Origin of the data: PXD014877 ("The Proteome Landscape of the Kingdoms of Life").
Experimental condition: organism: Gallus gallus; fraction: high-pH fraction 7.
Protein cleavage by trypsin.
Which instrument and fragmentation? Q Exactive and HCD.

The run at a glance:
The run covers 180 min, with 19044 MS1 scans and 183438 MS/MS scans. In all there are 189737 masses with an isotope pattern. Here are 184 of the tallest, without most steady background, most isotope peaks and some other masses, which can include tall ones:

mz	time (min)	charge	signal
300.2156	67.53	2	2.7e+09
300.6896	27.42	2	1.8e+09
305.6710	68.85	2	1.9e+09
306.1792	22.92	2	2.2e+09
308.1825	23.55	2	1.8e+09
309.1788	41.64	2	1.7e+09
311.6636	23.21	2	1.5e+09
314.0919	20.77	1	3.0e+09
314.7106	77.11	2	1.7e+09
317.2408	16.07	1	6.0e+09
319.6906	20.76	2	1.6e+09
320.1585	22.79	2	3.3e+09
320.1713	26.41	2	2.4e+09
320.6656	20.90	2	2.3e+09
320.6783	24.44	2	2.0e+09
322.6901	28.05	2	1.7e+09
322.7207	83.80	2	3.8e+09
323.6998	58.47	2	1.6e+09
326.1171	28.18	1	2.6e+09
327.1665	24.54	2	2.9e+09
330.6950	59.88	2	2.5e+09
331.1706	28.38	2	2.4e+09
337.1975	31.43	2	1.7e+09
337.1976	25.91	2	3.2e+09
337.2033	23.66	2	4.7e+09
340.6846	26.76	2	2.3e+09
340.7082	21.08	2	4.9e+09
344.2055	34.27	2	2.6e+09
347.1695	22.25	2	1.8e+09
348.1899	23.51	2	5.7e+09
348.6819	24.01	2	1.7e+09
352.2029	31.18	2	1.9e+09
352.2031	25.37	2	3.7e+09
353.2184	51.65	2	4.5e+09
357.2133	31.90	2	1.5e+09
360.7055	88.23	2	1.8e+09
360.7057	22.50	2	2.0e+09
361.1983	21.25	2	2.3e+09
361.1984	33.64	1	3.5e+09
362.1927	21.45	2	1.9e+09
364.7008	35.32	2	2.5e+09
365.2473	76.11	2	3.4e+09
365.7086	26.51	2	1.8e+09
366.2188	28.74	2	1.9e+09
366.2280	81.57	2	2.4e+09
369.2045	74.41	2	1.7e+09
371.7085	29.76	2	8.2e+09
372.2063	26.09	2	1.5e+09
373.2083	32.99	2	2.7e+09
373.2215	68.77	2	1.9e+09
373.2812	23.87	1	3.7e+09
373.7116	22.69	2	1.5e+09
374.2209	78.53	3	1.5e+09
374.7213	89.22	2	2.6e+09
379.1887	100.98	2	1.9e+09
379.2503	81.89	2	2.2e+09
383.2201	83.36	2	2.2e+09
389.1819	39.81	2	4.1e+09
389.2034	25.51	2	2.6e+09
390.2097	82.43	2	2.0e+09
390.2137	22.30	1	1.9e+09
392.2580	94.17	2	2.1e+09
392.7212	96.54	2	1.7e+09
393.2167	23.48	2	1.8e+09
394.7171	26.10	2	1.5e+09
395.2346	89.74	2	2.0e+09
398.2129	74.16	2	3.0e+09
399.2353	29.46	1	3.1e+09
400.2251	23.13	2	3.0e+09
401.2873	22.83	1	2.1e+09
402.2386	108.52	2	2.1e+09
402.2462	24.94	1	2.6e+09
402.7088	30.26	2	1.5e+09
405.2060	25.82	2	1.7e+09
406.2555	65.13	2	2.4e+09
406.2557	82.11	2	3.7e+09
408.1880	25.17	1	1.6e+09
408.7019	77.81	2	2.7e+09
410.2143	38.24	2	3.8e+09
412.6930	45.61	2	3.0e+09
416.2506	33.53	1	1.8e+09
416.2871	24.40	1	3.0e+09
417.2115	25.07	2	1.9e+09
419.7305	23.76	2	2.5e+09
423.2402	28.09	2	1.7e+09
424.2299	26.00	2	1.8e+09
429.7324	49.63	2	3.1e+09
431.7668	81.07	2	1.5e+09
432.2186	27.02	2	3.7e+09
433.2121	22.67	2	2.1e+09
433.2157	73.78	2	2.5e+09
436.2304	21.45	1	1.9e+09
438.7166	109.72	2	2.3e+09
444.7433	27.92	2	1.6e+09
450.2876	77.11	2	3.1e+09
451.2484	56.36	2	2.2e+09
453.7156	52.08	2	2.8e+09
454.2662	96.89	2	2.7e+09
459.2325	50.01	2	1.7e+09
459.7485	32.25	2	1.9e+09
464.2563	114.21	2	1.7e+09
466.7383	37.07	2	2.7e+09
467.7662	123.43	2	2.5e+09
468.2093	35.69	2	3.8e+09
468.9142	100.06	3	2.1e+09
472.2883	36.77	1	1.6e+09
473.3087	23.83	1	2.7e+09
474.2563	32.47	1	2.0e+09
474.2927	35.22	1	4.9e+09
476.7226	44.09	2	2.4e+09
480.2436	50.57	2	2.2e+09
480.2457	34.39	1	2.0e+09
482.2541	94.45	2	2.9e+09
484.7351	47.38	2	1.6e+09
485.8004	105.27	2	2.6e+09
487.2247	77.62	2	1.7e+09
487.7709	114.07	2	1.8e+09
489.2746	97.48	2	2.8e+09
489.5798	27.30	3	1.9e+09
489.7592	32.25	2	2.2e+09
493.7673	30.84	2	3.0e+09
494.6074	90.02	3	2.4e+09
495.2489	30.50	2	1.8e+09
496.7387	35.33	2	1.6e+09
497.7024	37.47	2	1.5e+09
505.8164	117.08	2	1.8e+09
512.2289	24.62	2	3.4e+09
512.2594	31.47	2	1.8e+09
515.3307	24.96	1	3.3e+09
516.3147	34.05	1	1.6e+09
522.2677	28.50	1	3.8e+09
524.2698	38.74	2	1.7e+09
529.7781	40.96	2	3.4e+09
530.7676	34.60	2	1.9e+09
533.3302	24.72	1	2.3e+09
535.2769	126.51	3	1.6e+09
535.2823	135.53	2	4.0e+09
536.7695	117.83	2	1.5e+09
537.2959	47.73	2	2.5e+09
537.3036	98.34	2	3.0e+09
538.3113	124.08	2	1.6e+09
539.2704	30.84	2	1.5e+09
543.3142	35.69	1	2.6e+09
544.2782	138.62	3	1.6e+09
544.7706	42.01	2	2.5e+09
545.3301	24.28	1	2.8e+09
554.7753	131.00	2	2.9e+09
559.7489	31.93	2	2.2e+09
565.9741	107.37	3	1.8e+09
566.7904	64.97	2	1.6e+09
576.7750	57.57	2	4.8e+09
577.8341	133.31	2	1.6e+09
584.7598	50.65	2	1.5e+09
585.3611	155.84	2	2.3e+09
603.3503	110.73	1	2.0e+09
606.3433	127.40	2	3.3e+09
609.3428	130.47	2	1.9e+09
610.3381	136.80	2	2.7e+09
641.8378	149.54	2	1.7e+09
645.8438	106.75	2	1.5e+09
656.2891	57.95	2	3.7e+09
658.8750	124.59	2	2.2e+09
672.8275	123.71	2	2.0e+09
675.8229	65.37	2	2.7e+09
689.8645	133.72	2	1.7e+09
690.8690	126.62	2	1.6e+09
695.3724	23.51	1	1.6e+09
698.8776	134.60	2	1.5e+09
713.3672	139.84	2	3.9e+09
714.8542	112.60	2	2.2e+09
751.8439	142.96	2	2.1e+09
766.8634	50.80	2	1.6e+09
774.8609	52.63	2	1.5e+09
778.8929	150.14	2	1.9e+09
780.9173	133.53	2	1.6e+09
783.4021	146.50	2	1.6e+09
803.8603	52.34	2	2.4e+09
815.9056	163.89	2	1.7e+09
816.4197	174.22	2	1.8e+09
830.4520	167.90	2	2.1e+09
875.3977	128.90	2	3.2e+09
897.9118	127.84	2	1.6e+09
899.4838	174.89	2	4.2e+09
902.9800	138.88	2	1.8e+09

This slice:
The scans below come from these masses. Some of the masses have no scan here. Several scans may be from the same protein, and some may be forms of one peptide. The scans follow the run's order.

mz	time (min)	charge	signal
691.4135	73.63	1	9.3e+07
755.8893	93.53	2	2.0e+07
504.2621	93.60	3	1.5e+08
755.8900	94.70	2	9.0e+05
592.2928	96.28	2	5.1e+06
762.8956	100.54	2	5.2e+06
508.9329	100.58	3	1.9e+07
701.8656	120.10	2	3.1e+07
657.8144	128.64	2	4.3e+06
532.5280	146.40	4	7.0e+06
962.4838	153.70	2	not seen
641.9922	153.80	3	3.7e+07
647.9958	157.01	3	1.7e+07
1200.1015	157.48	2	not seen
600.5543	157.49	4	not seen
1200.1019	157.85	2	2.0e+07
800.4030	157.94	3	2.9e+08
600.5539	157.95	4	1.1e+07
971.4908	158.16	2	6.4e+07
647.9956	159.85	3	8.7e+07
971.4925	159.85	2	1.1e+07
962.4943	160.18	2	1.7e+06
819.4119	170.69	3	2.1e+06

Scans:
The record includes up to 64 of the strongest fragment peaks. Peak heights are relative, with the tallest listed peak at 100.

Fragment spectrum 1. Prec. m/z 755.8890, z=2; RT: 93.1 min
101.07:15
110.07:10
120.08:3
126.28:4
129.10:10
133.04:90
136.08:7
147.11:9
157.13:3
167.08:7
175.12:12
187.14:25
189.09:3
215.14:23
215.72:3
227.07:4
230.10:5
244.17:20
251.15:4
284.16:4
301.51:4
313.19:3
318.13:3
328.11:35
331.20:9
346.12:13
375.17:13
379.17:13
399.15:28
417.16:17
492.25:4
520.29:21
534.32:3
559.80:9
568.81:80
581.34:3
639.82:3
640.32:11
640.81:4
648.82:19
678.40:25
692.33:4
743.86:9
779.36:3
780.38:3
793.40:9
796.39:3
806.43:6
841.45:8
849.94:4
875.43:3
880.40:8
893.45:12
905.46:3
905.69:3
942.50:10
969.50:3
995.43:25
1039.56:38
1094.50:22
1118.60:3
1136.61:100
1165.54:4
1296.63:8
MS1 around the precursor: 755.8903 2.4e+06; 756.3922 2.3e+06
What each peak is: y(1) +K 147.11; y(2) +P 244.17; y(3) +S 331.20; y(5) +HL 581.34; y(6) +P 678.40; y(7) +Y 841.45; y(8) +T 942.50; y(9) +P 1039.56; y(9) 2+ 520.29; y(10) +P 1136.61; y(10) 2+ 568.81; y(11) +C(cam) 1296.63; y(11) 2+ 648.82; b(2) +TL 215.14; b(3) +C(cam) 375.17; y(1)-H2O 129.10; y(3)-H2O 313.19; y(10)-H2O 1118.60; y(10)-H2O 2+ 559.80; y(11)-H2O 2+ 639.82; y(11)-NH3 2+ 640.32; a(2) 187.14; internal-HL 251.15; immonium H 110.07; immonium C(cam) 133.04; immonium Y 136.08
Suggested sequence: TLC(cam)PPTYPHLSPK (0.99)
From: Chloride intracellular channel protein (RCJMB04_10k5, Q5ZKI1)

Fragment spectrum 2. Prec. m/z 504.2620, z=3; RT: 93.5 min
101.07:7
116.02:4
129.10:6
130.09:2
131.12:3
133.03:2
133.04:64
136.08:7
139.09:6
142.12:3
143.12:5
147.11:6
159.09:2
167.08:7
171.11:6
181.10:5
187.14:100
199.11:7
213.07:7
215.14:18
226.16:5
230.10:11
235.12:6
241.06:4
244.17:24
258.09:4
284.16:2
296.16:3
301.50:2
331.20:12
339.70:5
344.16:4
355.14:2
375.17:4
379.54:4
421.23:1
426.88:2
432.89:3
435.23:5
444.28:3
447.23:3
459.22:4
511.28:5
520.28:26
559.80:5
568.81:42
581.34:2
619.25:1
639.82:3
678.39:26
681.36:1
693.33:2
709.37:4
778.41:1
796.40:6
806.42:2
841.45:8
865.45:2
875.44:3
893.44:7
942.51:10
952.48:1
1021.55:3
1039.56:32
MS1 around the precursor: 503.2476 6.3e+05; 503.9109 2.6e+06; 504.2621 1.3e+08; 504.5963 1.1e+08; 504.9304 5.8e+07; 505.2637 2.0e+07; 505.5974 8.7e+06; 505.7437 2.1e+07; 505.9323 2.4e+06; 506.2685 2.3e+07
The same neutral mass as scan 1, at another charge and at about the same time. Recurring here: that scan's y(3), y(5), y(6), y(7), y(8), y(9), y(9) 2+ and y(10) 2+.
What each peak is: y(1) +K 147.11; y(2) +P 244.17; y(3) +S 331.20; y(4) +L 444.28; y(5) +H 581.34; y(6) +P 678.39; y(6) 2+ 339.70; y(7) +Y 841.45; y(7) 2+ 421.23; y(8) +T 942.51; y(9) +P 1039.56; y(9) 2+ 520.28; y(10) 2+ +P 568.81; y(10) 3+ 379.54; y(11) 3+ +C(cam) 432.89; b(2) +TL 215.14; b(3) +C(cam) 375.17; y(1)-H2O 129.10; y(1)-NH3 130.09; y(2)-H2O 226.16; y(9)-H2O 1021.55; y(9)-H2O 2+ 511.28; y(10)-H2O 2+ 559.80; y(11)-H2O 2+ 639.82; a(2) 187.14; internal-PT-CO 171.11; internal-PT-H2O 181.10; internal-PT 199.11; internal-C(cam)P-CO 230.10; internal-PH 235.12; internal-C(cam)P 258.09; internal-PPT 296.16; internal-C(cam)PP 355.14; internal-PHLS 435.23; internal-PPTY 459.22; internal-PPTYPH 693.33; internal-PTYPHL 709.37; immonium C(cam) 133.04; immonium Y 136.08
Suggested sequence: TLC(cam)PPTYPHLSPK (0.99)
From: Chloride intracellular channel protein (RCJMB04_10k5, Q5ZKI1)

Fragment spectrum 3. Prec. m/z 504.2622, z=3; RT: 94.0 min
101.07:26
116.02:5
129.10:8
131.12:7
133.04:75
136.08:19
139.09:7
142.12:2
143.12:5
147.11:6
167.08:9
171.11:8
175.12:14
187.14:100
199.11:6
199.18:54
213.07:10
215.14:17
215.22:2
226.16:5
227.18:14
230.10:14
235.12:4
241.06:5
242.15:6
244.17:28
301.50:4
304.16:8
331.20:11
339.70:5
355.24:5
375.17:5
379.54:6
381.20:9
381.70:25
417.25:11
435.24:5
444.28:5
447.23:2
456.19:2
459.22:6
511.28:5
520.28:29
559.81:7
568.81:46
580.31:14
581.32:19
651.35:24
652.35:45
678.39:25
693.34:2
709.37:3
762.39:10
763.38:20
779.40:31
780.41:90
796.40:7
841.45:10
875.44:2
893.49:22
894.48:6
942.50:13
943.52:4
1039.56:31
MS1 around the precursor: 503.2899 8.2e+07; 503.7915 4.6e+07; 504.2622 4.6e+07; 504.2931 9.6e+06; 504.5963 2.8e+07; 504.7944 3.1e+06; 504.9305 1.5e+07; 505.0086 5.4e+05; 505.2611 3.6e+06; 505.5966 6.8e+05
Same precursor as scan 2. Recurring here: that scan's y(6), y(6) 2+, y(7), y(8), y(9), y(9) 2+, y(10) 2+ and y(10) 3+.
What each peak is: y(1) +K 147.11; y(2) +P 244.17; y(3) +S 331.20; y(4) +L 444.28; y(6) +PH 678.39; y(6) 2+ 339.70; y(7) +Y 841.45; y(8) +T 942.50; y(9) +P 1039.56; y(9) 2+ 520.28; y(10) 2+ +P 568.81; y(10) 3+ 379.54; b(2) +TL 215.14; b(3) +C(cam) 375.17; y(1)-H2O 129.10; y(2)-H2O 226.16; y(9)-H2O 2+ 511.28; y(10)-H2O 2+ 559.81; a(2) 187.14; internal-PHLS 435.24; internal-C(cam)PPT 456.19; internal-PPTY 459.22; internal-PTYPHL 709.37; immonium C(cam) 133.04; immonium Y 136.08
Suggested sequence: TLC(cam)PPTYPHLSPK (0.99)
From: Chloride intracellular channel protein (RCJMB04_10k5, Q5ZKI1)

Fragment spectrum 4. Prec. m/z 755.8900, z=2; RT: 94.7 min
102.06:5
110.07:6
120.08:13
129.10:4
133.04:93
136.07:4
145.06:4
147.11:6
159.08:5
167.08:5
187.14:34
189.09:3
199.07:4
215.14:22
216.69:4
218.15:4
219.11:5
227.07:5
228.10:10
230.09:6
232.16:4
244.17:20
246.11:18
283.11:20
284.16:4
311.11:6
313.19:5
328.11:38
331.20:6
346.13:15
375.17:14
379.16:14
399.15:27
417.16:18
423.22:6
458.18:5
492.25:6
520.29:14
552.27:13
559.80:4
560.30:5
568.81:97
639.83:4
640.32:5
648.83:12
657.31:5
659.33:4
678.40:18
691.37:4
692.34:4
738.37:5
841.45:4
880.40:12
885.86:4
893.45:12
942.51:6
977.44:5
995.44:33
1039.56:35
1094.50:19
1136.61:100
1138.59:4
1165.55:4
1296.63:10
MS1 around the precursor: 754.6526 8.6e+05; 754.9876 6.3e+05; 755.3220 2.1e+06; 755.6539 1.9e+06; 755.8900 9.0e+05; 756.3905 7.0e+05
Same neutral mass as scan 3, at another charge. The peaks in common include that scan's y(2), y(3), y(6), y(7), y(8), y(9), y(9) 2+ and y(10) 2+.
What each peak is: y(1) +K 147.11; y(2) +P 244.17; y(3) +S 331.20; y(6) +PHL 678.40; y(7) +Y 841.45; y(8) +T 942.51; y(9) +P 1039.56; y(9) 2+ 520.29; y(10) +P 1136.61; y(10) 2+ 568.81; y(11) +C(cam) 1296.63; y(11) 2+ 648.83; b(2) +TL 215.14; b(3) +C(cam) 375.17; y(1)-H2O 129.10; y(3)-H2O 313.19; y(10)-H2O 2+ 559.80; y(10)-NH3 2+ 560.30; y(11)-NH3 2+ 640.32; a(2) 187.14; immonium H 110.07; immonium C(cam) 133.04; immonium Y 136.07
Suggested sequence: TLC(cam)PPTYPHLSPK (0.99)
From: Chloride intracellular channel protein (RCJMB04_10k5, Q5ZKI1)

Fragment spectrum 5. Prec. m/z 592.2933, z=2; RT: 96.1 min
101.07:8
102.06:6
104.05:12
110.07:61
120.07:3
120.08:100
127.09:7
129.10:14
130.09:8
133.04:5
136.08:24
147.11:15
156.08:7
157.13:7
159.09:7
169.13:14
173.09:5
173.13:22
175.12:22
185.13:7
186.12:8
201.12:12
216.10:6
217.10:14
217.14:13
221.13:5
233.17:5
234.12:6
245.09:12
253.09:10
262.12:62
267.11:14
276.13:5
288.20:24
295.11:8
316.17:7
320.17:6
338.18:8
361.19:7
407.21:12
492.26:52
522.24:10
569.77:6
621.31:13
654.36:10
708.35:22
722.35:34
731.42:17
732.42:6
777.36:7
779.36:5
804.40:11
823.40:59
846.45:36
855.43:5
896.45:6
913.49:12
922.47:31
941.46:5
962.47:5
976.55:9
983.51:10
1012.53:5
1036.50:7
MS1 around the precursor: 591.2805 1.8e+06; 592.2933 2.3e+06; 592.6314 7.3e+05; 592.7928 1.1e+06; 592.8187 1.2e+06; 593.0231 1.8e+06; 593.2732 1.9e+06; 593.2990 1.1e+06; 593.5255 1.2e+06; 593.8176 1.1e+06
What each peak is: y(1) +R 175.12; y(3) +MT 407.21; y(4) +D 522.24; y(5) +V 621.31; y(6) +T 722.35; y(7) +T 823.40; y(8) +V 922.47; y(9) +N 1036.50; b(2) +FN 262.12; b(3) +V 361.19; b(2)-NH3 245.09; a(2) 234.12; immonium M 104.05; immonium F 120.08
Suggested sequence: FNVTTVDMTR (0.99)
From: Chloride intracellular channel protein (RCJMB04_10k5, Q5ZKI1)

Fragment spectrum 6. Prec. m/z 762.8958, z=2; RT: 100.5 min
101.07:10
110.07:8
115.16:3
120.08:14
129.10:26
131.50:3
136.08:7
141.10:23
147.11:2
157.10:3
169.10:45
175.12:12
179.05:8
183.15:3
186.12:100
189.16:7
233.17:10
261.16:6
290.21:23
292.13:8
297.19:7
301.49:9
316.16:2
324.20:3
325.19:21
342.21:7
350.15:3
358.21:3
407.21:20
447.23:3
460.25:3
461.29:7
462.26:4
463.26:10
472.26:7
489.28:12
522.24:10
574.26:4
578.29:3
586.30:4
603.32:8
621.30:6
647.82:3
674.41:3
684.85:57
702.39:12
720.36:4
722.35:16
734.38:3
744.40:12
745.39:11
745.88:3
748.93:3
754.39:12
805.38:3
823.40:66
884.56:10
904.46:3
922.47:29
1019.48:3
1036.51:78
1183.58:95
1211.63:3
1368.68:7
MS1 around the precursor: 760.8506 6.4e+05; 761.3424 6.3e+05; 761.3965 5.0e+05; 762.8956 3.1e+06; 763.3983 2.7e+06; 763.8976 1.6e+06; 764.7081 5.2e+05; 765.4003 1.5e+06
Against scan 5, this peptide measures about 341.20 Da heavier. Shared peaks include that scan's y(1), y(3), y(4), y(5), y(6), y(7), y(8) and y(9). Moved by the same mass: that scan's b(2) to 603.32 (b(5) here), b(3) to 702.39 (b(6) here).
What each peak is: y(1) +R 175.12; y(3) +MT 407.21; y(4) +D 522.24; y(5) +V 621.30; y(6) +T 722.35; y(7) +T 823.40; y(8) +V 922.47; y(9) +N 1036.51; y(10) +F 1183.58; y(11) 2+ +K(cam) 684.85; y(12) 2+ +V 734.38; b(2) +GV 157.10; b(3) +K(cam) 342.21; b(4) +F 489.28; b(5) +N 603.32; b(6) +V 702.39; y(7)-H2O 805.38; y(8)-H2O 904.46; y(9)-NH3 1019.48; b(3)-H2O 324.20; b(3)-NH3 325.19; b(4)-NH3 472.26; b(5)-NH3 586.30; a(2) 129.10; a(4) 461.29; prec-NH3 2+ 754.39; internal-K(cam)FN 447.23; immonium F 120.08
Suggested sequence: GVK(cam)FNVTTVDMTR (0.90)
From: Chloride intracellular channel protein (RCJMB04_10k5, Q5ZKI1)

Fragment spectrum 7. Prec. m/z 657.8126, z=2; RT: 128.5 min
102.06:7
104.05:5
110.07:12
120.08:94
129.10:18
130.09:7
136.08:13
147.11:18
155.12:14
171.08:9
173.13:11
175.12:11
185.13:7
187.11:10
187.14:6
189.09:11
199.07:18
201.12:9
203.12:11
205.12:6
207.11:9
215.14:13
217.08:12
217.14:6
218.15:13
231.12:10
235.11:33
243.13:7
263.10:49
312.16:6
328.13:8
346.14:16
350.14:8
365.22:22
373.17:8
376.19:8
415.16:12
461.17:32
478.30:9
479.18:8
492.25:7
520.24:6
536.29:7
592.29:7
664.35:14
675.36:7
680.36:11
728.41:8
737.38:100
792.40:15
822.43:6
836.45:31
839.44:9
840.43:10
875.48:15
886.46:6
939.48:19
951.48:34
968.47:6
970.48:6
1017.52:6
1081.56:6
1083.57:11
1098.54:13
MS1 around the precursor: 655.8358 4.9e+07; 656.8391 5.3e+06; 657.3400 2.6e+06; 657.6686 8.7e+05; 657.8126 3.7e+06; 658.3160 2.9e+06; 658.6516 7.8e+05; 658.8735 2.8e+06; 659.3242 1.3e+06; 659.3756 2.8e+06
What each peak is: y(1) +K 147.11; y(2) +A 218.15; y(3) +F 365.22; y(4) +I 478.30; y(6) +SD 680.36; y(7) +G 737.38; y(8) +V 836.45; y(9) +D 951.48; y(10) +F 1098.54; b(2) +ES 217.08; b(4) +FD 479.18; y(1)-H2O 129.10; y(1)-NH3 130.09; y(2)-NH3 201.12; b(2)-H2O 199.07; b(3)-H2O 346.14; b(4)-H2O 461.17; a(1) 102.06; a(2) 189.09; internal-SF-CO 207.11; internal-SF 235.11; internal-SFD 350.14; internal-GSDI 373.17; immonium F 120.08
Suggested sequence: ESFDVGSDIFAK (0.99)
From: Chloride intracellular channel protein (RCJMB04_10k5, Q5ZKI1)
Further peaks fit a co-eluting peptide: DFLFQQTM(ox)LR/2 at m/z 657.83, with y(1) 175.12; b(2) 263.10; b(3) 376.19; y(4) 536.29; y(5) 664.35; y(6) 792.40; y(7) 939.48

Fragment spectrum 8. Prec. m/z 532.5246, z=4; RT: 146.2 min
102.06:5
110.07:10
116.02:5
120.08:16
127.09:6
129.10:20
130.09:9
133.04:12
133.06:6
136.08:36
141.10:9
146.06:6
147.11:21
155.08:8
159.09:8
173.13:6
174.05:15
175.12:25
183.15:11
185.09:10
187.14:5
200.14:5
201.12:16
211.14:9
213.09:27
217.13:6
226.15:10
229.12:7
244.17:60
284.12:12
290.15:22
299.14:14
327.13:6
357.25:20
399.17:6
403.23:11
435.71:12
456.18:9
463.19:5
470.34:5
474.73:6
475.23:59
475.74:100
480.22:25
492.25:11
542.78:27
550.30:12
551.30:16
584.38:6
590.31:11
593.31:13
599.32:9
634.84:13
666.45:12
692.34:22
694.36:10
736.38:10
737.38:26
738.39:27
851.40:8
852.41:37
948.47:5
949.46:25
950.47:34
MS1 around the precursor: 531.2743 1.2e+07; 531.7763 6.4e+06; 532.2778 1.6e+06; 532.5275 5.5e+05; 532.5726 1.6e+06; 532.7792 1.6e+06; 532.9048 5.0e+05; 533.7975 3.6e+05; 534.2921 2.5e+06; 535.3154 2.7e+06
What each peak is: y(1) +K 147.11; y(2) +P 244.17; y(3) +L 357.25; y(4) +L 470.34; y(5) +N 584.38; b(7) 2+ 435.71; b(8) 2+ +L 492.25; b(9) 2+ +T 542.78; b(10) 2+ +L 599.32; b(11) 2+ +A 634.84; b(12) 2+ +D 692.34; y(1)-H2O 129.10; y(1)-NH3 130.09; y(2)-H2O 226.15; b(7)-H2O 852.41; b(10)-H2O 2+ 590.31; internal-GDH(cam)L 480.22; immonium H 110.07; immonium F 120.08; immonium C(cam) 133.04
Suggested sequence: KFLDGDH(cam)LTLADC(cam)NLLPK (0.15); else K(cam)FLDGDHLTLADC(cam)NLLPK (0.15); else anything else (0.70)
The fragments leave the site open.
From: Chloride intracellular channel protein (RCJMB04_10k5, Q5ZKI1), if the peptide is right

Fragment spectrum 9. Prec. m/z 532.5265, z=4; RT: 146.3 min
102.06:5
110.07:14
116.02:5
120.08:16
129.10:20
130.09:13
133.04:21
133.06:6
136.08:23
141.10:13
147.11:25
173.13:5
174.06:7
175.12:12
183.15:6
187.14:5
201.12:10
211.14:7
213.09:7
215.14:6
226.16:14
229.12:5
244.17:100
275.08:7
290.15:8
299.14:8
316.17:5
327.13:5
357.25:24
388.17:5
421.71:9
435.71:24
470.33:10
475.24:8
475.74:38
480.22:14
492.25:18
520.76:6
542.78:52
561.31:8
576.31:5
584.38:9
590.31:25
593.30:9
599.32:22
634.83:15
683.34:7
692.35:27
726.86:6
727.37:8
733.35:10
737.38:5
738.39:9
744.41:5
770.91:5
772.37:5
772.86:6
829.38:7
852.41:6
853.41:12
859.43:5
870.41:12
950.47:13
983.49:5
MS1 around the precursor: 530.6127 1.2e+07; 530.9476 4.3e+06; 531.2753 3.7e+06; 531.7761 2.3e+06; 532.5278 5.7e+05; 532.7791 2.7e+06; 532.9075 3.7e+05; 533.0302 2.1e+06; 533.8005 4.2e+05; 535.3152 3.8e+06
What each peak is: y(1) +K 147.11; y(2) +P 244.17; y(3) +L 357.25; y(4) +L 470.33; y(5) +N 584.38; y(6) +C(cam) 744.41; y(7) +D 859.43; b(4) 561.31; b(6) +GD 733.35; b(7) +H 870.41; b(7) 2+ 435.71; b(8) +L 983.49; b(8) 2+ 492.25; b(9) 2+ +T 542.78; b(10) 2+ +L 599.32; b(11) 2+ +A 634.83; b(12) 2+ +D 692.35; b(13) 2+ +C(cam) 772.37; b(14) 2+ +N 829.38; y(1)-H2O 129.10; y(1)-NH3 130.09; y(2)-H2O 226.16; y(6)-NH3 727.37; y(7)-NH3 2+ 421.71; b(2)-NH3 316.17; b(7)-H2O 852.41; b(10)-H2O 2+ 590.31; b(12)-H2O 2+ 683.34; internal-LP-CO 183.15; internal-LT-CO 187.14; internal-LD-CO 201.12; internal-LP 211.14; internal-LT 215.14; internal-LD 229.12; internal-C(cam)N 275.08; internal-C(cam)NL 388.17; immonium H 110.07; immonium F 120.08; immonium C(cam) 133.04; b(13) 2+ isotope 772.86
Suggested sequence: K(cam)FLDGDHLTLADC(cam)NLLPK (0.50); else (cam)-KFLDGDHLTLADC(cam)NLLPK (0.20); else anything else (0.30)
The fragments leave the site open.
From: Chloride intracellular channel protein (RCJMB04_10k5, Q5ZKI1), if the peptide is right

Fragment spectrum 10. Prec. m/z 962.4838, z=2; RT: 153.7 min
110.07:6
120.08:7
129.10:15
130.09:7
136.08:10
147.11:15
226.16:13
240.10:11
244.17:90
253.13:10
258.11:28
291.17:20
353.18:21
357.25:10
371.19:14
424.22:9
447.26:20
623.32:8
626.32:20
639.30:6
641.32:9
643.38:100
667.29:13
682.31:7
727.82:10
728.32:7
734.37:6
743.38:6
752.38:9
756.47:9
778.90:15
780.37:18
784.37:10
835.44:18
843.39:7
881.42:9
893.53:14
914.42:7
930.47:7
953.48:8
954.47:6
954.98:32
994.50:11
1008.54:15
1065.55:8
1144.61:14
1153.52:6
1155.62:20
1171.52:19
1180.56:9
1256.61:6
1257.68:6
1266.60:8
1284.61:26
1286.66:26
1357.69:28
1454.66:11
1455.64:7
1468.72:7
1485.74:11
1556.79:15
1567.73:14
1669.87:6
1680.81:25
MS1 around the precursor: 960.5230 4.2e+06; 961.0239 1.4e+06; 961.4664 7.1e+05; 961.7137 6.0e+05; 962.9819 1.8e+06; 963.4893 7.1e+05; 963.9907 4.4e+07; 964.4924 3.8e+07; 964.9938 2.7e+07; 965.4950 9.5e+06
What each peak is: y(1) +K 147.11; y(2) +P 244.17; y(3) +L 357.25; y(8) 930.47; y(10) +TL 1144.61; b(6) 667.29; b(7) +L 780.37; b(8) +T 881.42; b(9) +L 994.50; b(10) +A 1065.55; b(11) +D 1180.56; b(13) +C(cam)N 1454.66; b(13) 2+ 727.82; b(14) +L 1567.73; b(14) 2+ 784.37; b(15) +L 1680.81; y(1)-H2O 129.10; y(1)-NH3 130.09; y(2)-H2O 226.16; a(7) 752.38; prec-H2O 2+ 953.48; immonium H 110.07; immonium F 120.08
Suggested sequence: FLD(-h2o)GDHLTLADC(cam)NLLPK (0.45); else FLDGD(-h2o)HLTLADC(cam)NLLPK (0.45); else anything else (0.10)
The fragments leave the site open.
From: Chloride intracellular channel protein (RCJMB04_10k5, Q5ZKI1)

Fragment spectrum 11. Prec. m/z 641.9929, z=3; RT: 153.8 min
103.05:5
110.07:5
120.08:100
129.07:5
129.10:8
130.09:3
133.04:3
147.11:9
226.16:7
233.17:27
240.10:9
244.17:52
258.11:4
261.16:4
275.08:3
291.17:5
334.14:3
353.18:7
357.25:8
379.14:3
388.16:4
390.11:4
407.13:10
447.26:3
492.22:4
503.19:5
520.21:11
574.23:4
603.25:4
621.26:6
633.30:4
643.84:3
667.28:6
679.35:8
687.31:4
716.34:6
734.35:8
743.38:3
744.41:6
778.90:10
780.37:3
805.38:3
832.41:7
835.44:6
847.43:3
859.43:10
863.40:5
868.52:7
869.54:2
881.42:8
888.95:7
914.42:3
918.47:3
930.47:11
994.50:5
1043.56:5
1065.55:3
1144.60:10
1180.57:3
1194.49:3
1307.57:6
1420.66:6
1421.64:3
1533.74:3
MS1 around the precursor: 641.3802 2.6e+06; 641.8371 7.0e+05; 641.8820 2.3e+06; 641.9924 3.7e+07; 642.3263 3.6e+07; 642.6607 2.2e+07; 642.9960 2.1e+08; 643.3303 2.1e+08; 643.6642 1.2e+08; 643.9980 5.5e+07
What each peak is: y(1) +K 147.11; y(2) +P 244.17; y(3) +L 357.25; y(6) +C(cam)NL 744.41; y(7) +D 859.43; y(8) +A 930.47; y(9) +L 1043.56; y(10) +T 1144.60; y(15) 2+ 832.41; y(16) 2+ +L 888.95; b(2) +FL 261.16; b(6) 667.28; b(6) 2+ 334.14; b(7) +L 780.37; b(8) +T 881.42; b(9) +L 994.50; b(10) +A 1065.55; b(11) +D 1180.57; y(1)-H2O 129.10; y(1)-NH3 130.09; y(2)-H2O 226.16; b(8)-H2O 863.40; a(2) 233.17; internal-C(cam)N 275.08; internal-C(cam)NL 388.16; internal-DC(cam)N 390.11; internal-D(-h2o)GDH 407.13; internal-DC(cam)NL 503.19; immonium H 110.07; immonium F 120.08; immonium C(cam) 133.04
Suggested sequence: FLD(-h2o)GDHLTLADC(cam)NLLPK (0.45); else FLDGD(-h2o)HLTLADC(cam)NLLPK (0.45)
The fragments leave the site open.
From: Chloride intracellular channel protein (RCJMB04_10k5, Q5ZKI1)

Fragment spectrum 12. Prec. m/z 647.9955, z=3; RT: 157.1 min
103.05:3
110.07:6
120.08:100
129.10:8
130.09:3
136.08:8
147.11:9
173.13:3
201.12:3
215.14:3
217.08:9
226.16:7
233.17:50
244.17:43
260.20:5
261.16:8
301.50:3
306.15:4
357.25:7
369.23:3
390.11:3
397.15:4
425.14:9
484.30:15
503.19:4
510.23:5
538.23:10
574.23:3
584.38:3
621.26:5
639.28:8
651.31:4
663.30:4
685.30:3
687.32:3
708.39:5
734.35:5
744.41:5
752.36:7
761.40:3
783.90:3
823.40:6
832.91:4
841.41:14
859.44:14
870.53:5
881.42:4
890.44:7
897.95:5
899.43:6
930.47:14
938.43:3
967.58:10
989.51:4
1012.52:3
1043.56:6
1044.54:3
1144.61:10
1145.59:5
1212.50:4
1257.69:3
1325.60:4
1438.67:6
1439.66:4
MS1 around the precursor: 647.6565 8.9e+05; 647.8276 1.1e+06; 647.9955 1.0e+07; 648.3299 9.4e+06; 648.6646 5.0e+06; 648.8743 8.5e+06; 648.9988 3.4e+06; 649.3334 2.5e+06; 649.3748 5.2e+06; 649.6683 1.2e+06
What each peak is: y(1) +K 147.11; y(2) +P 244.17; y(3) +L 357.25; y(5) +NL 584.38; y(6) +C(cam) 744.41; y(7) +D 859.44; y(8) +A 930.47; y(9) +L 1043.56; y(10) +T 1144.61; y(11) +L 1257.69; y(14) 2+ +GDH 783.90; y(15) 2+ +D 841.41; y(16) 2+ +L 897.95; b(2) +FL 261.16; b(6) 685.30; b(8) +LT 899.43; b(9) +L 1012.52; y(1)-H2O 129.10; y(1)-NH3 130.09; y(2)-H2O 226.16; y(15)-NH3 2+ 832.91; b(8)-H2O 881.42; a(2) 233.17; internal-LT 215.14; internal-DC(cam)N 390.11; internal-DGDH 425.14; internal-DC(cam)NL 503.19; immonium H 110.07; immonium F 120.08
Suggested sequence: FLDGDHLTLADC(cam)NLLPK (0.99)
From: Chloride intracellular channel protein (RCJMB04_10k5, Q5ZKI1)

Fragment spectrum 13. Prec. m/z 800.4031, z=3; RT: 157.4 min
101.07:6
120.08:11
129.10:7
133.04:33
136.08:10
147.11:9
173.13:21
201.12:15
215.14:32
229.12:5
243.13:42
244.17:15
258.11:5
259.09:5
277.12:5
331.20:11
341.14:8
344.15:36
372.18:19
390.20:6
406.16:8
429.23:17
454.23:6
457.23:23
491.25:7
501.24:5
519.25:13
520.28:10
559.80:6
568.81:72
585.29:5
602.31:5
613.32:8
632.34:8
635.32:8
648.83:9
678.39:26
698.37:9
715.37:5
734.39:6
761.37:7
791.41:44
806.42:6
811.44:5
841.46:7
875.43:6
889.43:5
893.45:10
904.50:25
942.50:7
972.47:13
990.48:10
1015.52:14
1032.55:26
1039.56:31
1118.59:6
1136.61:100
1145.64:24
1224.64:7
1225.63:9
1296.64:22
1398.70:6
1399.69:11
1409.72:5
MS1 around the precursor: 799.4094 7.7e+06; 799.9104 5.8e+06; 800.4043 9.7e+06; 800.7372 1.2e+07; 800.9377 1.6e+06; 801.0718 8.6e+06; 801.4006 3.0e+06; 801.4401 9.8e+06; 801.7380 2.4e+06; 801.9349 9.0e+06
Relative to scan 4, the neutral mass is about 888.42 Da heavier. The peaks in common include scan 4's y(7), y(8), y(9), y(9) 2+, y(10), y(10) 2+, y(11) and y(11) 2+.
What each peak is: y(1) +K 147.11; y(2) +P 244.17; y(3) +S 331.20; y(6) +PHL 678.39; y(7) +Y 841.46; y(8) +T 942.50; y(9) +P 1039.56; y(9) 2+ 520.28; y(10) +P 1136.61; y(10) 2+ 568.81; y(11) +C(cam) 1296.64; y(11) 2+ 648.83; y(12) +L 1409.72; b(2) +IE 243.13; b(3) +E 372.18; b(4) +F 519.25; b(6) +LE 761.37; b(7) +Q 889.43; b(8) +T 990.48; y(1)-H2O 129.10; y(10)-H2O 1118.59; y(10)-H2O 2+ 559.80; y(15)-H2O 2+ 875.43; b(4)-H2O 501.24; b(8)-H2O 972.47; a(2) 215.14; a(4) 491.25; internal-LS-CO 173.13; internal-LS 201.12; internal-EQ 258.11; internal-EE 259.09; internal-EF 277.12; internal-EFL 390.20; internal-EEF 406.16; immonium Q 101.07; immonium F 120.08; immonium C(cam) 133.04; immonium Y 136.08
Suggested sequence: IEEFLEQTLC(cam)PPTYPHLSPK (0.99)
From: Chloride intracellular channel protein (RCJMB04_10k5, Q5ZKI1)

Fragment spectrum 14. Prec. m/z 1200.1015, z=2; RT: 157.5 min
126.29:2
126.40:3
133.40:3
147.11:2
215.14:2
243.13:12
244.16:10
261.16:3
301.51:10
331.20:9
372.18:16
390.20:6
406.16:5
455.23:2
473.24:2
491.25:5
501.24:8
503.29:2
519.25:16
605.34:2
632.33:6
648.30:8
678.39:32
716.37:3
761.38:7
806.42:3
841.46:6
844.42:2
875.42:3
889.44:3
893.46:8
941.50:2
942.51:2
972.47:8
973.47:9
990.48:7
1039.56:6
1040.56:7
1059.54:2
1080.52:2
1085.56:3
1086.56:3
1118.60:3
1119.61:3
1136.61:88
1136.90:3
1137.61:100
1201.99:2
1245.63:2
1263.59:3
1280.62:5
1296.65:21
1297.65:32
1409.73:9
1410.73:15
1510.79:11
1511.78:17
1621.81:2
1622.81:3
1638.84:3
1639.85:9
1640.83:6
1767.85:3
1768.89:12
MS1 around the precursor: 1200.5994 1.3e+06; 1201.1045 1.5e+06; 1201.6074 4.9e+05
The same neutral mass as scan 13, at another charge and at about the same time. Recurring here: that scan's y(3), y(6), y(7), y(8), y(9), y(10), y(11) and y(12).
What each peak is: y(1) +K 147.11; y(2) +P 244.16; y(3) +S 331.20; y(6) +PHL 678.39; y(7) +Y 841.46; y(8) +T 942.51; y(9) +P 1039.56; y(10) +P 1136.61; y(11) +C(cam) 1296.65; y(12) +L 1409.73; y(13) +T 1510.79; y(14) +Q 1638.84; y(15) +E 1767.85; b(2) +IE 243.13; b(3) +E 372.18; b(4) +F 519.25; b(5) +L 632.33; b(6) +E 761.38; b(7) +Q 889.44; b(8) +T 990.48; b(10) +LC(cam) 1263.59; y(10)-H2O 1118.60; y(14)-NH3 1621.81; y(15)-H2O 2+ 875.42; b(4)-H2O 501.24; b(8)-H2O 972.47; b(9)-H2O 1085.56; a(2) 215.14; a(4) 491.25; internal-FL 261.16; internal-EFL 390.20; internal-EEF 406.16; b(8)-H2O isotope 973.47; y(9) isotope 1040.56; b(9)-H2O isotope 1086.56; y(10)-H2O isotope 1119.61; y(10) isotope 1137.61; y(11) isotope 1297.65; y(14)-NH3 isotope 1622.81
Suggested sequence: IEEFLEQTLC(cam)PPTYPHLSPK (0.99)
From: Chloride intracellular channel protein (RCJMB04_10k5, Q5ZKI1)

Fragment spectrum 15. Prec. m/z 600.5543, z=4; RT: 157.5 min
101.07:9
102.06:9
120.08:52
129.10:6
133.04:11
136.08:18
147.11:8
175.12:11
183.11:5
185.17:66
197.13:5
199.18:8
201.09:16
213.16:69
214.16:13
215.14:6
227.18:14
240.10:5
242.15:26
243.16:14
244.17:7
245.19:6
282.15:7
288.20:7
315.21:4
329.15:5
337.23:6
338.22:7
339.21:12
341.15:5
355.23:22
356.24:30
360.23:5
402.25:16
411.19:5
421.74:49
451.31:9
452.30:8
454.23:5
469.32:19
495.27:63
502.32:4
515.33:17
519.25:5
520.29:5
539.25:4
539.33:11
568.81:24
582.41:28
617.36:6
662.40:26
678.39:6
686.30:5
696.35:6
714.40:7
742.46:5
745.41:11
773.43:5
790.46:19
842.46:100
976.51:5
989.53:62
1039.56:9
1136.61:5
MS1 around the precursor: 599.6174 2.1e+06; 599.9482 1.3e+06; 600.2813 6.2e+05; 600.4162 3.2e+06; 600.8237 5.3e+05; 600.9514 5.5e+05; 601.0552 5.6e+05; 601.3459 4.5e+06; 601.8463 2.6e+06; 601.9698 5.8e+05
The same neutral mass as scan 14, in a different charge state and at about the same time. Recurring here: that scan's b(4), y(1), y(2), y(6), y(9) and y(10).
What each peak is: y(1) +K 147.11; y(2) +P 244.17; y(6) 678.39; y(9) +PTY 1039.56; y(9) 2+ 520.29; y(10) +P 1136.61; y(10) 2+ 568.81; b(4) 519.25; y(1)-H2O 129.10; y(12)-H2O 2+ 696.35; a(2) 215.14; immonium Q 101.07; immonium E 102.06; immonium F 120.08; immonium C(cam) 133.04; immonium Y 136.08
Suggested sequence: IEEFLEQTLC(cam)PPTYPHLSPK (0.90)
From: Chloride intracellular channel protein (RCJMB04_10k5, Q5ZKI1)

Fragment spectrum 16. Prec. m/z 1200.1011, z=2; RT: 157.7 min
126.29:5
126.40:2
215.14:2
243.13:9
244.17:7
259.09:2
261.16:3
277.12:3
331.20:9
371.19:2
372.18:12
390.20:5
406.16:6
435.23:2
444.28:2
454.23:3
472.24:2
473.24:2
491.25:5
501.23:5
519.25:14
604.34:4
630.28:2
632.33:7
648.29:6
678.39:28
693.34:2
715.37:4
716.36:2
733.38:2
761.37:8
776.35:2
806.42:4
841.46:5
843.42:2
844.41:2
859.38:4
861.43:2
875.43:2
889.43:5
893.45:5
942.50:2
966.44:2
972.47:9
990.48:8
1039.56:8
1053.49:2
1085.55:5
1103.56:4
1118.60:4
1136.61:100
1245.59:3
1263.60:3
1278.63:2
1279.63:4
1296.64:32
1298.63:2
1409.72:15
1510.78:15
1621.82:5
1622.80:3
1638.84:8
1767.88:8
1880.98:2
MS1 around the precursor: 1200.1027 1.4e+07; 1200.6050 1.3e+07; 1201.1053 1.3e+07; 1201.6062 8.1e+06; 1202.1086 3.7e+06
Same neutral mass as scan 13, at another charge and at about the same time. The peaks in common include scan 13's y(3), y(6), y(7), y(8), y(9), y(10), y(11) and y(12).
What each peak is: y(2) +PK 244.17; y(3) +S 331.20; y(4) +L 444.28; y(6) +PH 678.39; y(7) +Y 841.46; y(8) +T 942.50; y(9) +P 1039.56; y(10) +P 1136.61; y(11) +C(cam) 1296.64; y(12) +L 1409.72; y(13) +T 1510.78; y(14) +Q 1638.84; y(15) +E 1767.88; b(2) +IE 243.13; b(3) +E 372.18; b(4) +F 519.25; b(5) +L 632.33; b(6) +E 761.37; b(7) +Q 889.43; b(8) +T 990.48; b(9) +L 1103.56; b(10) +C(cam) 1263.60; y(10)-H2O 1118.60; y(11)-H2O 1278.63; y(11)-NH3 1279.63; y(14)-NH3 1621.82; y(15)-H2O 2+ 875.43; b(4)-H2O 501.23; b(8)-H2O 972.47; b(9)-H2O 1085.55; b(10)-H2O 1245.59; a(2) 215.14; a(4) 491.25; a(6) 733.38; a(7) 861.43; internal-EE 259.09; internal-FL 261.16; internal-EF 277.12; internal-LEQ 371.19; internal-EFL 390.20; internal-EEF 406.16; internal-PHLS 435.23; internal-LEQT 472.24; internal-PPTYPH 693.34
Suggested sequence: IEEFLEQTLC(cam)PPTYPHLSPK (0.99)
From: Chloride intracellular channel protein (RCJMB04_10k5, Q5ZKI1)

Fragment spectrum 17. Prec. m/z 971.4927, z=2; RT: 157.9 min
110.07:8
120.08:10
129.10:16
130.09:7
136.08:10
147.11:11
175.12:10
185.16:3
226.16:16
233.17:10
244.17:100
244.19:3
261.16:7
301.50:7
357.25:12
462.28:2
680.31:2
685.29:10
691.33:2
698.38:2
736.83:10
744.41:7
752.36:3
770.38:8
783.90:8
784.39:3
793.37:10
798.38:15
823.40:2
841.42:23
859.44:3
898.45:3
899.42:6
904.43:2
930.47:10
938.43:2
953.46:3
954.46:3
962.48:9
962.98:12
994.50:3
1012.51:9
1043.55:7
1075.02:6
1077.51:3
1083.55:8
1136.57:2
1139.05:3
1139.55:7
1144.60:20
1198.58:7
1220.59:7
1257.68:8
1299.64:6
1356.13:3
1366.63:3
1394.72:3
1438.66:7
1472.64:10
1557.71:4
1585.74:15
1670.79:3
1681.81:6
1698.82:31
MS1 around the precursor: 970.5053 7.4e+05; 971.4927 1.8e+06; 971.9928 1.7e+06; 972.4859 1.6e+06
The same neutral mass as scan 12, in a different charge state. The peaks in common include that scan's y(6), y(7), y(8), y(9), y(10), y(11), y(14) 2+ and y(15) 2+.
What each peak is: y(1) +K 147.11; y(2) +P 244.17; y(3) +L 357.25; y(6) +C(cam)NL 744.41; y(7) +D 859.44; y(8) +A 930.47; y(9) +L 1043.55; y(10) +T 1144.60; y(11) +L 1257.68; y(14) 2+ +GDH 783.90; y(15) +D 1681.81; y(15) 2+ 841.42; b(2) +FL 261.16; b(6) 685.29; b(7) +L 798.38; b(8) +T 899.42; b(9) +L 1012.51; b(10) +A 1083.55; b(11) +D 1198.58; b(13) +C(cam)N 1472.64; b(13) 2+ 736.83; b(14) +L 1585.74; b(14) 2+ 793.37; b(15) +L 1698.82; b(16) 2+ +P 898.45; y(1)-H2O 129.10; y(1)-NH3 130.09; y(2)-H2O 226.16; b(9)-H2O 994.50; a(2) 233.17; a(7) 770.38; prec-H2O 2+ 962.48; prec-NH3 2+ 962.98; immonium H 110.07; immonium F 120.08
Suggested sequence: FLDGDHLTLADC(cam)NLLPK (0.99)
From: Chloride intracellular channel protein (RCJMB04_10k5, Q5ZKI1)

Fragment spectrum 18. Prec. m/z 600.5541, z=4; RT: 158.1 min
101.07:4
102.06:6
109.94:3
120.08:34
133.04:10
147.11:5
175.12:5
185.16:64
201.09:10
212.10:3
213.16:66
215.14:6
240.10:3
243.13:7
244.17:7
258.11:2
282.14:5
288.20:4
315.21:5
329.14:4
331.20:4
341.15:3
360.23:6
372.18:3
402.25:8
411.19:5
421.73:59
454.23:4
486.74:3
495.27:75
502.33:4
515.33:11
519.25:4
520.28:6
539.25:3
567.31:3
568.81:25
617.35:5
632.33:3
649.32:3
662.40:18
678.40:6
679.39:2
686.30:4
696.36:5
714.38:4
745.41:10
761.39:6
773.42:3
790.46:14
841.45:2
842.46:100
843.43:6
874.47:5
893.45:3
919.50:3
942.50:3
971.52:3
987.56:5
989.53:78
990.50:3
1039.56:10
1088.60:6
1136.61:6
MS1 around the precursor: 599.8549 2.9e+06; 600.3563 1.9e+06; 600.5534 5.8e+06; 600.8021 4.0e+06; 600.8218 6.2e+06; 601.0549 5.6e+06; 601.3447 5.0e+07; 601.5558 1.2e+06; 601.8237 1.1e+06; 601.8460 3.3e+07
The same neutral mass as scan 13, in a different charge state. Recurring here: scan 13's y(3), y(6), y(7), y(8), y(9), y(9) 2+, y(10) and y(10) 2+.
What each peak is: y(1) +K 147.11; y(2) +P 244.17; y(3) +S 331.20; y(6) +PHL 678.40; y(7) +Y 841.45; y(8) +T 942.50; y(9) +P 1039.56; y(9) 2+ 520.28; y(10) +P 1136.61; y(10) 2+ 568.81; b(2) +IE 243.13; b(3) +E 372.18; b(4) +F 519.25; b(5) +L 632.33; y(12)-H2O 2+ 696.36; a(2) 215.14; immonium Q 101.07; immonium E 102.06; immonium F 120.08; immonium C(cam) 133.04
Suggested sequence: IEEFLEQTLC(cam)PPTYPHLSPK (0.99)
From: Chloride intracellular channel protein (RCJMB04_10k5, Q5ZKI1)

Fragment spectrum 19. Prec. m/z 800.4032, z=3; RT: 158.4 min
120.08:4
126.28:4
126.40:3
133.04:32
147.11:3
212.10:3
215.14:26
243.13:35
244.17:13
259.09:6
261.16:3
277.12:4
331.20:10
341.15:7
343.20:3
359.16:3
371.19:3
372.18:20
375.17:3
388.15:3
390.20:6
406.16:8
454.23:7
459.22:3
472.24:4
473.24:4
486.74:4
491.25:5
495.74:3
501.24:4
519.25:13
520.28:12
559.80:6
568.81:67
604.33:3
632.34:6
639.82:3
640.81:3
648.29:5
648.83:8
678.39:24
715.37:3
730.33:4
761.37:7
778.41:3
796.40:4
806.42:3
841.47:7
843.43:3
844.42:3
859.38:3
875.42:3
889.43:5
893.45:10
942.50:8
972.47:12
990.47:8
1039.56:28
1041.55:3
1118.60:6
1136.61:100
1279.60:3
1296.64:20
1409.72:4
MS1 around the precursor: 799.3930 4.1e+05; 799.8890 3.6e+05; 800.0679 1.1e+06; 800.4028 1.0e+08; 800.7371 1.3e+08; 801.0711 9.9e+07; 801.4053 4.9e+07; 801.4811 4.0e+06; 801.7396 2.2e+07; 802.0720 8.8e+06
Same neutral mass as scan 16, in a different charge state. The peaks in common include that scan's y(2), y(3), y(6), y(8), y(9), y(10), y(11) and y(12).
What each peak is: y(1) +K 147.11; y(2) +P 244.17; y(3) +S 331.20; y(6) +PHL 678.39; y(8) +TY 942.50; y(9) +P 1039.56; y(9) 2+ 520.28; y(10) +P 1136.61; y(10) 2+ 568.81; y(11) +C(cam) 1296.64; y(11) 2+ 648.83; y(12) +L 1409.72; b(2) +IE 243.13; b(3) +E 372.18; b(4) +F 519.25; b(6) +LE 761.37; b(7) +Q 889.43; b(8) +T 990.47; y(10)-H2O 1118.60; y(10)-H2O 2+ 559.80; y(11)-NH3 1279.60; y(11)-H2O 2+ 639.82; b(4)-H2O 501.24; b(8)-H2O 972.47; a(2) 215.14; a(4) 491.25; internal-EE 259.09; internal-FL 261.16; internal-EF 277.12; internal-EQT-H2O 341.15; internal-QTL 343.20; internal-EQT 359.16; internal-LEQ 371.19; internal-TLC(cam) 375.17; internal-EEF-H2O 388.15; internal-EFL 390.20; internal-EEF 406.16; internal-PPTY 459.22; internal-LEQT 472.24; immonium F 120.08; immonium C(cam) 133.04
Suggested sequence: IEEFLEQTLC(cam)PPTYPHLSPK (0.99)
From: Chloride intracellular channel protein (RCJMB04_10k5, Q5ZKI1)

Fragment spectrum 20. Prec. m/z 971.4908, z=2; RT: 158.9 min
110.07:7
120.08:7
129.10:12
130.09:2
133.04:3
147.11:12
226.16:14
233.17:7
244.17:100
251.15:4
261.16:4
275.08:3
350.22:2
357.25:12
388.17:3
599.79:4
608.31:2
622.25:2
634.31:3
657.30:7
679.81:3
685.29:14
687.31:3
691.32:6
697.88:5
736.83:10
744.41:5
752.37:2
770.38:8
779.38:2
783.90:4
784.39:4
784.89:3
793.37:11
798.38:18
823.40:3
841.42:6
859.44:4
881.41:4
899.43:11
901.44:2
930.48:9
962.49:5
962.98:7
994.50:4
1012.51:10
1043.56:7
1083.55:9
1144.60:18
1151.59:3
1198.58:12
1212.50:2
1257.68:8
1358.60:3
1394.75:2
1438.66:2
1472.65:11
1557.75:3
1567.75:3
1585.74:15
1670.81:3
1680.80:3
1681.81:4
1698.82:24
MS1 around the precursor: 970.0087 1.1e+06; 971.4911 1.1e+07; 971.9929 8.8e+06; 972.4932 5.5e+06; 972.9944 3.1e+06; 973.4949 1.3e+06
Same neutral mass as scan 12, at another charge, but 2 min later. Recurring here: that scan's y(6), y(7), y(8), y(9), y(10), y(11), y(14) 2+ and y(15) 2+.
What each peak is: y(1) +K 147.11; y(2) +P 244.17; y(3) +L 357.25; y(6) +C(cam)NL 744.41; y(7) +D 859.44; y(8) +A 930.48; y(9) +L 1043.56; y(10) +T 1144.60; y(11) +L 1257.68; y(12) +H 1394.75; y(12) 2+ 697.88; y(14) 2+ +GD 783.90; y(15) 2+ +D 841.42; b(2) +FL 261.16; b(6) 685.29; b(7) +L 798.38; b(8) +T 899.43; b(9) +L 1012.51; b(10) +A 1083.55; b(11) +D 1198.58; b(11) 2+ 599.79; b(12) +C(cam) 1358.60; b(12) 2+ 679.81; b(13) +N 1472.65; b(13) 2+ 736.83; b(14) +L 1585.74; b(14) 2+ 793.37; b(15) +L 1698.82; y(1)-H2O 129.10; y(1)-NH3 130.09; y(2)-H2O 226.16; b(8)-H2O 881.41; b(9)-H2O 994.50; b(15)-H2O 1680.80; a(2) 233.17; a(6) 657.30; a(7) 770.38; a(14) 1557.75; prec-H2O 2+ 962.49; prec-NH3 2+ 962.98; internal-HL 251.15; internal-C(cam)N 275.08; internal-C(cam)NL 388.17; immonium H 110.07; immonium F 120.08; immonium C(cam) 133.04; b(15)-H2O isotope 1681.81
Suggested sequence: FLDGDHLTLADC(cam)NLLPK (0.99)
From: Chloride intracellular channel protein (RCJMB04_10k5, Q5ZKI1)

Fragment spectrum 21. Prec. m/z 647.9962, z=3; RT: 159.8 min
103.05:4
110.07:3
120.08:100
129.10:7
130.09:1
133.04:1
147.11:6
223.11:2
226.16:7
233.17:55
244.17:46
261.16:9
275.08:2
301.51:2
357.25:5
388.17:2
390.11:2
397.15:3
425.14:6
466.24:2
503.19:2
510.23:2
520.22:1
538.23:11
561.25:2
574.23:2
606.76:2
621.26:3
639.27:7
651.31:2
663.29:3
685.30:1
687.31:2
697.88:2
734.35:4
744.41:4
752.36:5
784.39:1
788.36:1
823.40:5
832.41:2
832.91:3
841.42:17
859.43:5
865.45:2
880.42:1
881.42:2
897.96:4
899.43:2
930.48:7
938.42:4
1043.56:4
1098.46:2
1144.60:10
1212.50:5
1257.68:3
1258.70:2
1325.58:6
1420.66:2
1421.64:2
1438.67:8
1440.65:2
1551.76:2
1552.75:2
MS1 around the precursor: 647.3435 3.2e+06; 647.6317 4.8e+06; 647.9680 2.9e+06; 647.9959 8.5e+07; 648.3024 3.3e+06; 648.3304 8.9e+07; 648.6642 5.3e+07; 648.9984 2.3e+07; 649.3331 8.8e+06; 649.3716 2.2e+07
Same neutral mass as scan 20, in a different charge state. Shared peaks include that scan's y(6), y(7), y(8), y(9), y(10), y(11), y(12) 2+ and y(15) 2+.
What each peak is: y(1) +K 147.11; y(2) +P 244.17; y(3) +L 357.25; y(6) +C(cam)NL 744.41; y(7) +D 859.43; y(8) +A 930.48; y(9) +L 1043.56; y(10) +T 1144.60; y(11) +L 1257.68; y(12) 2+ +H 697.88; y(15) 2+ +DGD 841.42; y(16) 2+ +L 897.96; b(2) +FL 261.16; b(6) 685.30; b(8) +LT 899.43; y(1)-H2O 129.10; y(1)-NH3 130.09; y(2)-H2O 226.16; y(15)-H2O 2+ 832.41; y(15)-NH3 2+ 832.91; b(8)-H2O 881.42; a(2) 233.17; internal-C(cam)N 275.08; internal-C(cam)NL 388.17; internal-DC(cam)N 390.11; internal-DGDH 425.14; internal-DC(cam)NL 503.19; immonium H 110.07; immonium F 120.08; immonium C(cam) 133.04
Suggested sequence: FLDGDHLTLADC(cam)NLLPK (0.99)
From: Chloride intracellular channel protein (RCJMB04_10k5, Q5ZKI1)

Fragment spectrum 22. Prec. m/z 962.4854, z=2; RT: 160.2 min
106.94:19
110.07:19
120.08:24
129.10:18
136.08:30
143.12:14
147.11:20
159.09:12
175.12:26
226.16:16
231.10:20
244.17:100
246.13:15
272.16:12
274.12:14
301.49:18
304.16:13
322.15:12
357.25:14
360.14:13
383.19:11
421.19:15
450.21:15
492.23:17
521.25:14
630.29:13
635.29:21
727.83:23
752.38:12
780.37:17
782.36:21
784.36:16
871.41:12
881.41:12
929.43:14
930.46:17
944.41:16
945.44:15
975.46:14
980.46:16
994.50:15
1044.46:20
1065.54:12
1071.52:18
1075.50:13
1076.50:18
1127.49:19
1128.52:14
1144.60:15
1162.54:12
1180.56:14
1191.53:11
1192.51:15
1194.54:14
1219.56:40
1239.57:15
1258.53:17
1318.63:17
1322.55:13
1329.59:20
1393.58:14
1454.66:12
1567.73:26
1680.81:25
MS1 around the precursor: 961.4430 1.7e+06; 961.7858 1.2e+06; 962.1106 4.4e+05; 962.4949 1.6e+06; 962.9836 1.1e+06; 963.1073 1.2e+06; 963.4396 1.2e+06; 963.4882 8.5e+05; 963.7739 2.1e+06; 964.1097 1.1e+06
What each peak is: y(1) +K 147.11; y(2) +P 244.17; y(3) +L 357.25; y(8) 930.46; y(10) +TL 1144.60; b(7) 780.37; b(8) +T 881.41; b(9) +L 994.50; b(10) +A 1065.54; b(11) +D 1180.56; b(13) +C(cam)N 1454.66; b(13) 2+ 727.83; b(14) +L 1567.73; b(14) 2+ 784.36; b(15) +L 1680.81; y(1)-H2O 129.10; y(2)-H2O 226.16; b(11)-H2O 1162.54; a(7) 752.38; immonium H 110.07; immonium F 120.08
Suggested sequence: FLD(-h2o)GDHLTLADC(cam)NLLPK (0.40); else FLDGD(-h2o)HLTLADC(cam)NLLPK (0.40); else anything else (0.20)
The fragments leave the site open.
From: Chloride intracellular channel protein (RCJMB04_10k5, Q5ZKI1)

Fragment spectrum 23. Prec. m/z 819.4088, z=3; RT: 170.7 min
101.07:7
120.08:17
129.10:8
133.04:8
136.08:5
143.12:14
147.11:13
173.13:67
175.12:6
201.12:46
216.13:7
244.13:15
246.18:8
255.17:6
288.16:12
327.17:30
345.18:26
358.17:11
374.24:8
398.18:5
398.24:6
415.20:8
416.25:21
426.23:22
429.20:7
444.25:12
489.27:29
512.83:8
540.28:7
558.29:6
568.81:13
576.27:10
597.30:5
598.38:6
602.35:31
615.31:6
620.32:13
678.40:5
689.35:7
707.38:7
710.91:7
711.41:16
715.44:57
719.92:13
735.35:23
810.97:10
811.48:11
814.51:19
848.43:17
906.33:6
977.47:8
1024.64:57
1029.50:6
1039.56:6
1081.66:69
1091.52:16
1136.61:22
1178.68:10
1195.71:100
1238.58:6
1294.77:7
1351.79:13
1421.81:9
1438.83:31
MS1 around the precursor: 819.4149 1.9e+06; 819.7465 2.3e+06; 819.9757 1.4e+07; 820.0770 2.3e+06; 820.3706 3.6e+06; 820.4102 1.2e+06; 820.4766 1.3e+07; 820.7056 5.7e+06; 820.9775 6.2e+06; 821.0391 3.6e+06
What each peak is: y(1) +K 147.11; y(6) 678.40; y(9) +PTY 1039.56; y(10) +P 1136.61; y(10) 2+ 568.81; b(3) +(cam)-IEE 429.20; b(4) +F 576.27; b(5) +L 689.35; y(1)-H2O 129.10; b(8)-H2O 1029.50; a(1) 143.12; immonium Q 101.07; immonium F 120.08; immonium C(cam) 133.04; immonium Y 136.08
Suggested sequence: (cam)-IEEFLEQTLC(cam)PPTYPHLSPK (0.15); else IEE(cam)FLEQTLC(cam)PPTYPHLSPK (0.10); else IE(cam)EFLEQTLC(cam)PPTYPHLSPK (0.10); else anything else (0.65)
The fragments leave the site open.
From: Chloride intracellular channel protein (RCJMB04_10k5, Q5ZKI1), if the peptide is right

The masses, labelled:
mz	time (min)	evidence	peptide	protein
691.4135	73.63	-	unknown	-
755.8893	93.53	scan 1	TLC(cam)PPTYPHLSPK	Chloride intracellular channel protein (Q5ZKI1)
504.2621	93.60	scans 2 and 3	TLC(cam)PPTYPHLSPK	Chloride intracellular channel protein (Q5ZKI1)
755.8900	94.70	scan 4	TLC(cam)PPTYPHLSPK	Chloride intracellular channel protein (Q5ZKI1)
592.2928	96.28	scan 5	FNVTTVDMTR	Chloride intracellular channel protein (Q5ZKI1)
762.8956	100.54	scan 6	GVK(cam)FNVTTVDMTR	Chloride intracellular channel protein (Q5ZKI1)
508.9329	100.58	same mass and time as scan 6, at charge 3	GVK(cam)FNVTTVDMTR	Chloride intracellular channel protein (Q5ZKI1)
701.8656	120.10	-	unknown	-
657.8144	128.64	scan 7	ESFDVGSDIFAK	Chloride intracellular channel protein (Q5ZKI1)
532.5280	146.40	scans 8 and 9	K(cam)FLDGDHLTLADC(cam)NLLPK (uncertain)	Chloride intracellular channel protein (Q5ZKI1), if the peptide is right
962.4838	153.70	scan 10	FLD(-h2o)GDHLTLADC(cam)NLLPK (site uncertain)	Chloride intracellular channel protein (Q5ZKI1)
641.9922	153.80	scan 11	FLD(-h2o)GDHLTLADC(cam)NLLPK (site uncertain)	Chloride intracellular channel protein (Q5ZKI1)
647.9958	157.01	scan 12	FLDGDHLTLADC(cam)NLLPK	Chloride intracellular channel protein (Q5ZKI1)
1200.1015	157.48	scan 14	IEEFLEQTLC(cam)PPTYPHLSPK	Chloride intracellular channel protein (Q5ZKI1)
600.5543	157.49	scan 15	IEEFLEQTLC(cam)PPTYPHLSPK	Chloride intracellular channel protein (Q5ZKI1)
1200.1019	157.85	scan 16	IEEFLEQTLC(cam)PPTYPHLSPK	Chloride intracellular channel protein (Q5ZKI1)
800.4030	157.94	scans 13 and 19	IEEFLEQTLC(cam)PPTYPHLSPK	Chloride intracellular channel protein (Q5ZKI1)
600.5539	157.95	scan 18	IEEFLEQTLC(cam)PPTYPHLSPK	Chloride intracellular channel protein (Q5ZKI1)
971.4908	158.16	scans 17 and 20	FLDGDHLTLADC(cam)NLLPK	Chloride intracellular channel protein (Q5ZKI1)
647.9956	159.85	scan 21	FLDGDHLTLADC(cam)NLLPK	Chloride intracellular channel protein (Q5ZKI1)
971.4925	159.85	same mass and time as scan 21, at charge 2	FLDGDHLTLADC(cam)NLLPK	Chloride intracellular channel protein (Q5ZKI1)
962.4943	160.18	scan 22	FLD(-h2o)GDHLTLADC(cam)NLLPK (site uncertain)	Chloride intracellular channel protein (Q5ZKI1)
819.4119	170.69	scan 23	(cam)-IEEFLEQTLC(cam)PPTYPHLSPK (only a guess)	Chloride intracellular channel protein (Q5ZKI1), if the peptide is right

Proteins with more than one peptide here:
- Scans 1, 2, 3, 4, 5, 6, 7, 10, 11, 12, 13, 14, 15, 16, 17, 18, 19, 20, 21 and 22: 6 peptides of Chloride intracellular channel protein (RCJMB04_10k5, Q5ZKI1). These scans cover residues 41-53, 83-102, 105-116 and 170-186 of its 244 residues. Scans 8, 9 and 23 may belong here too.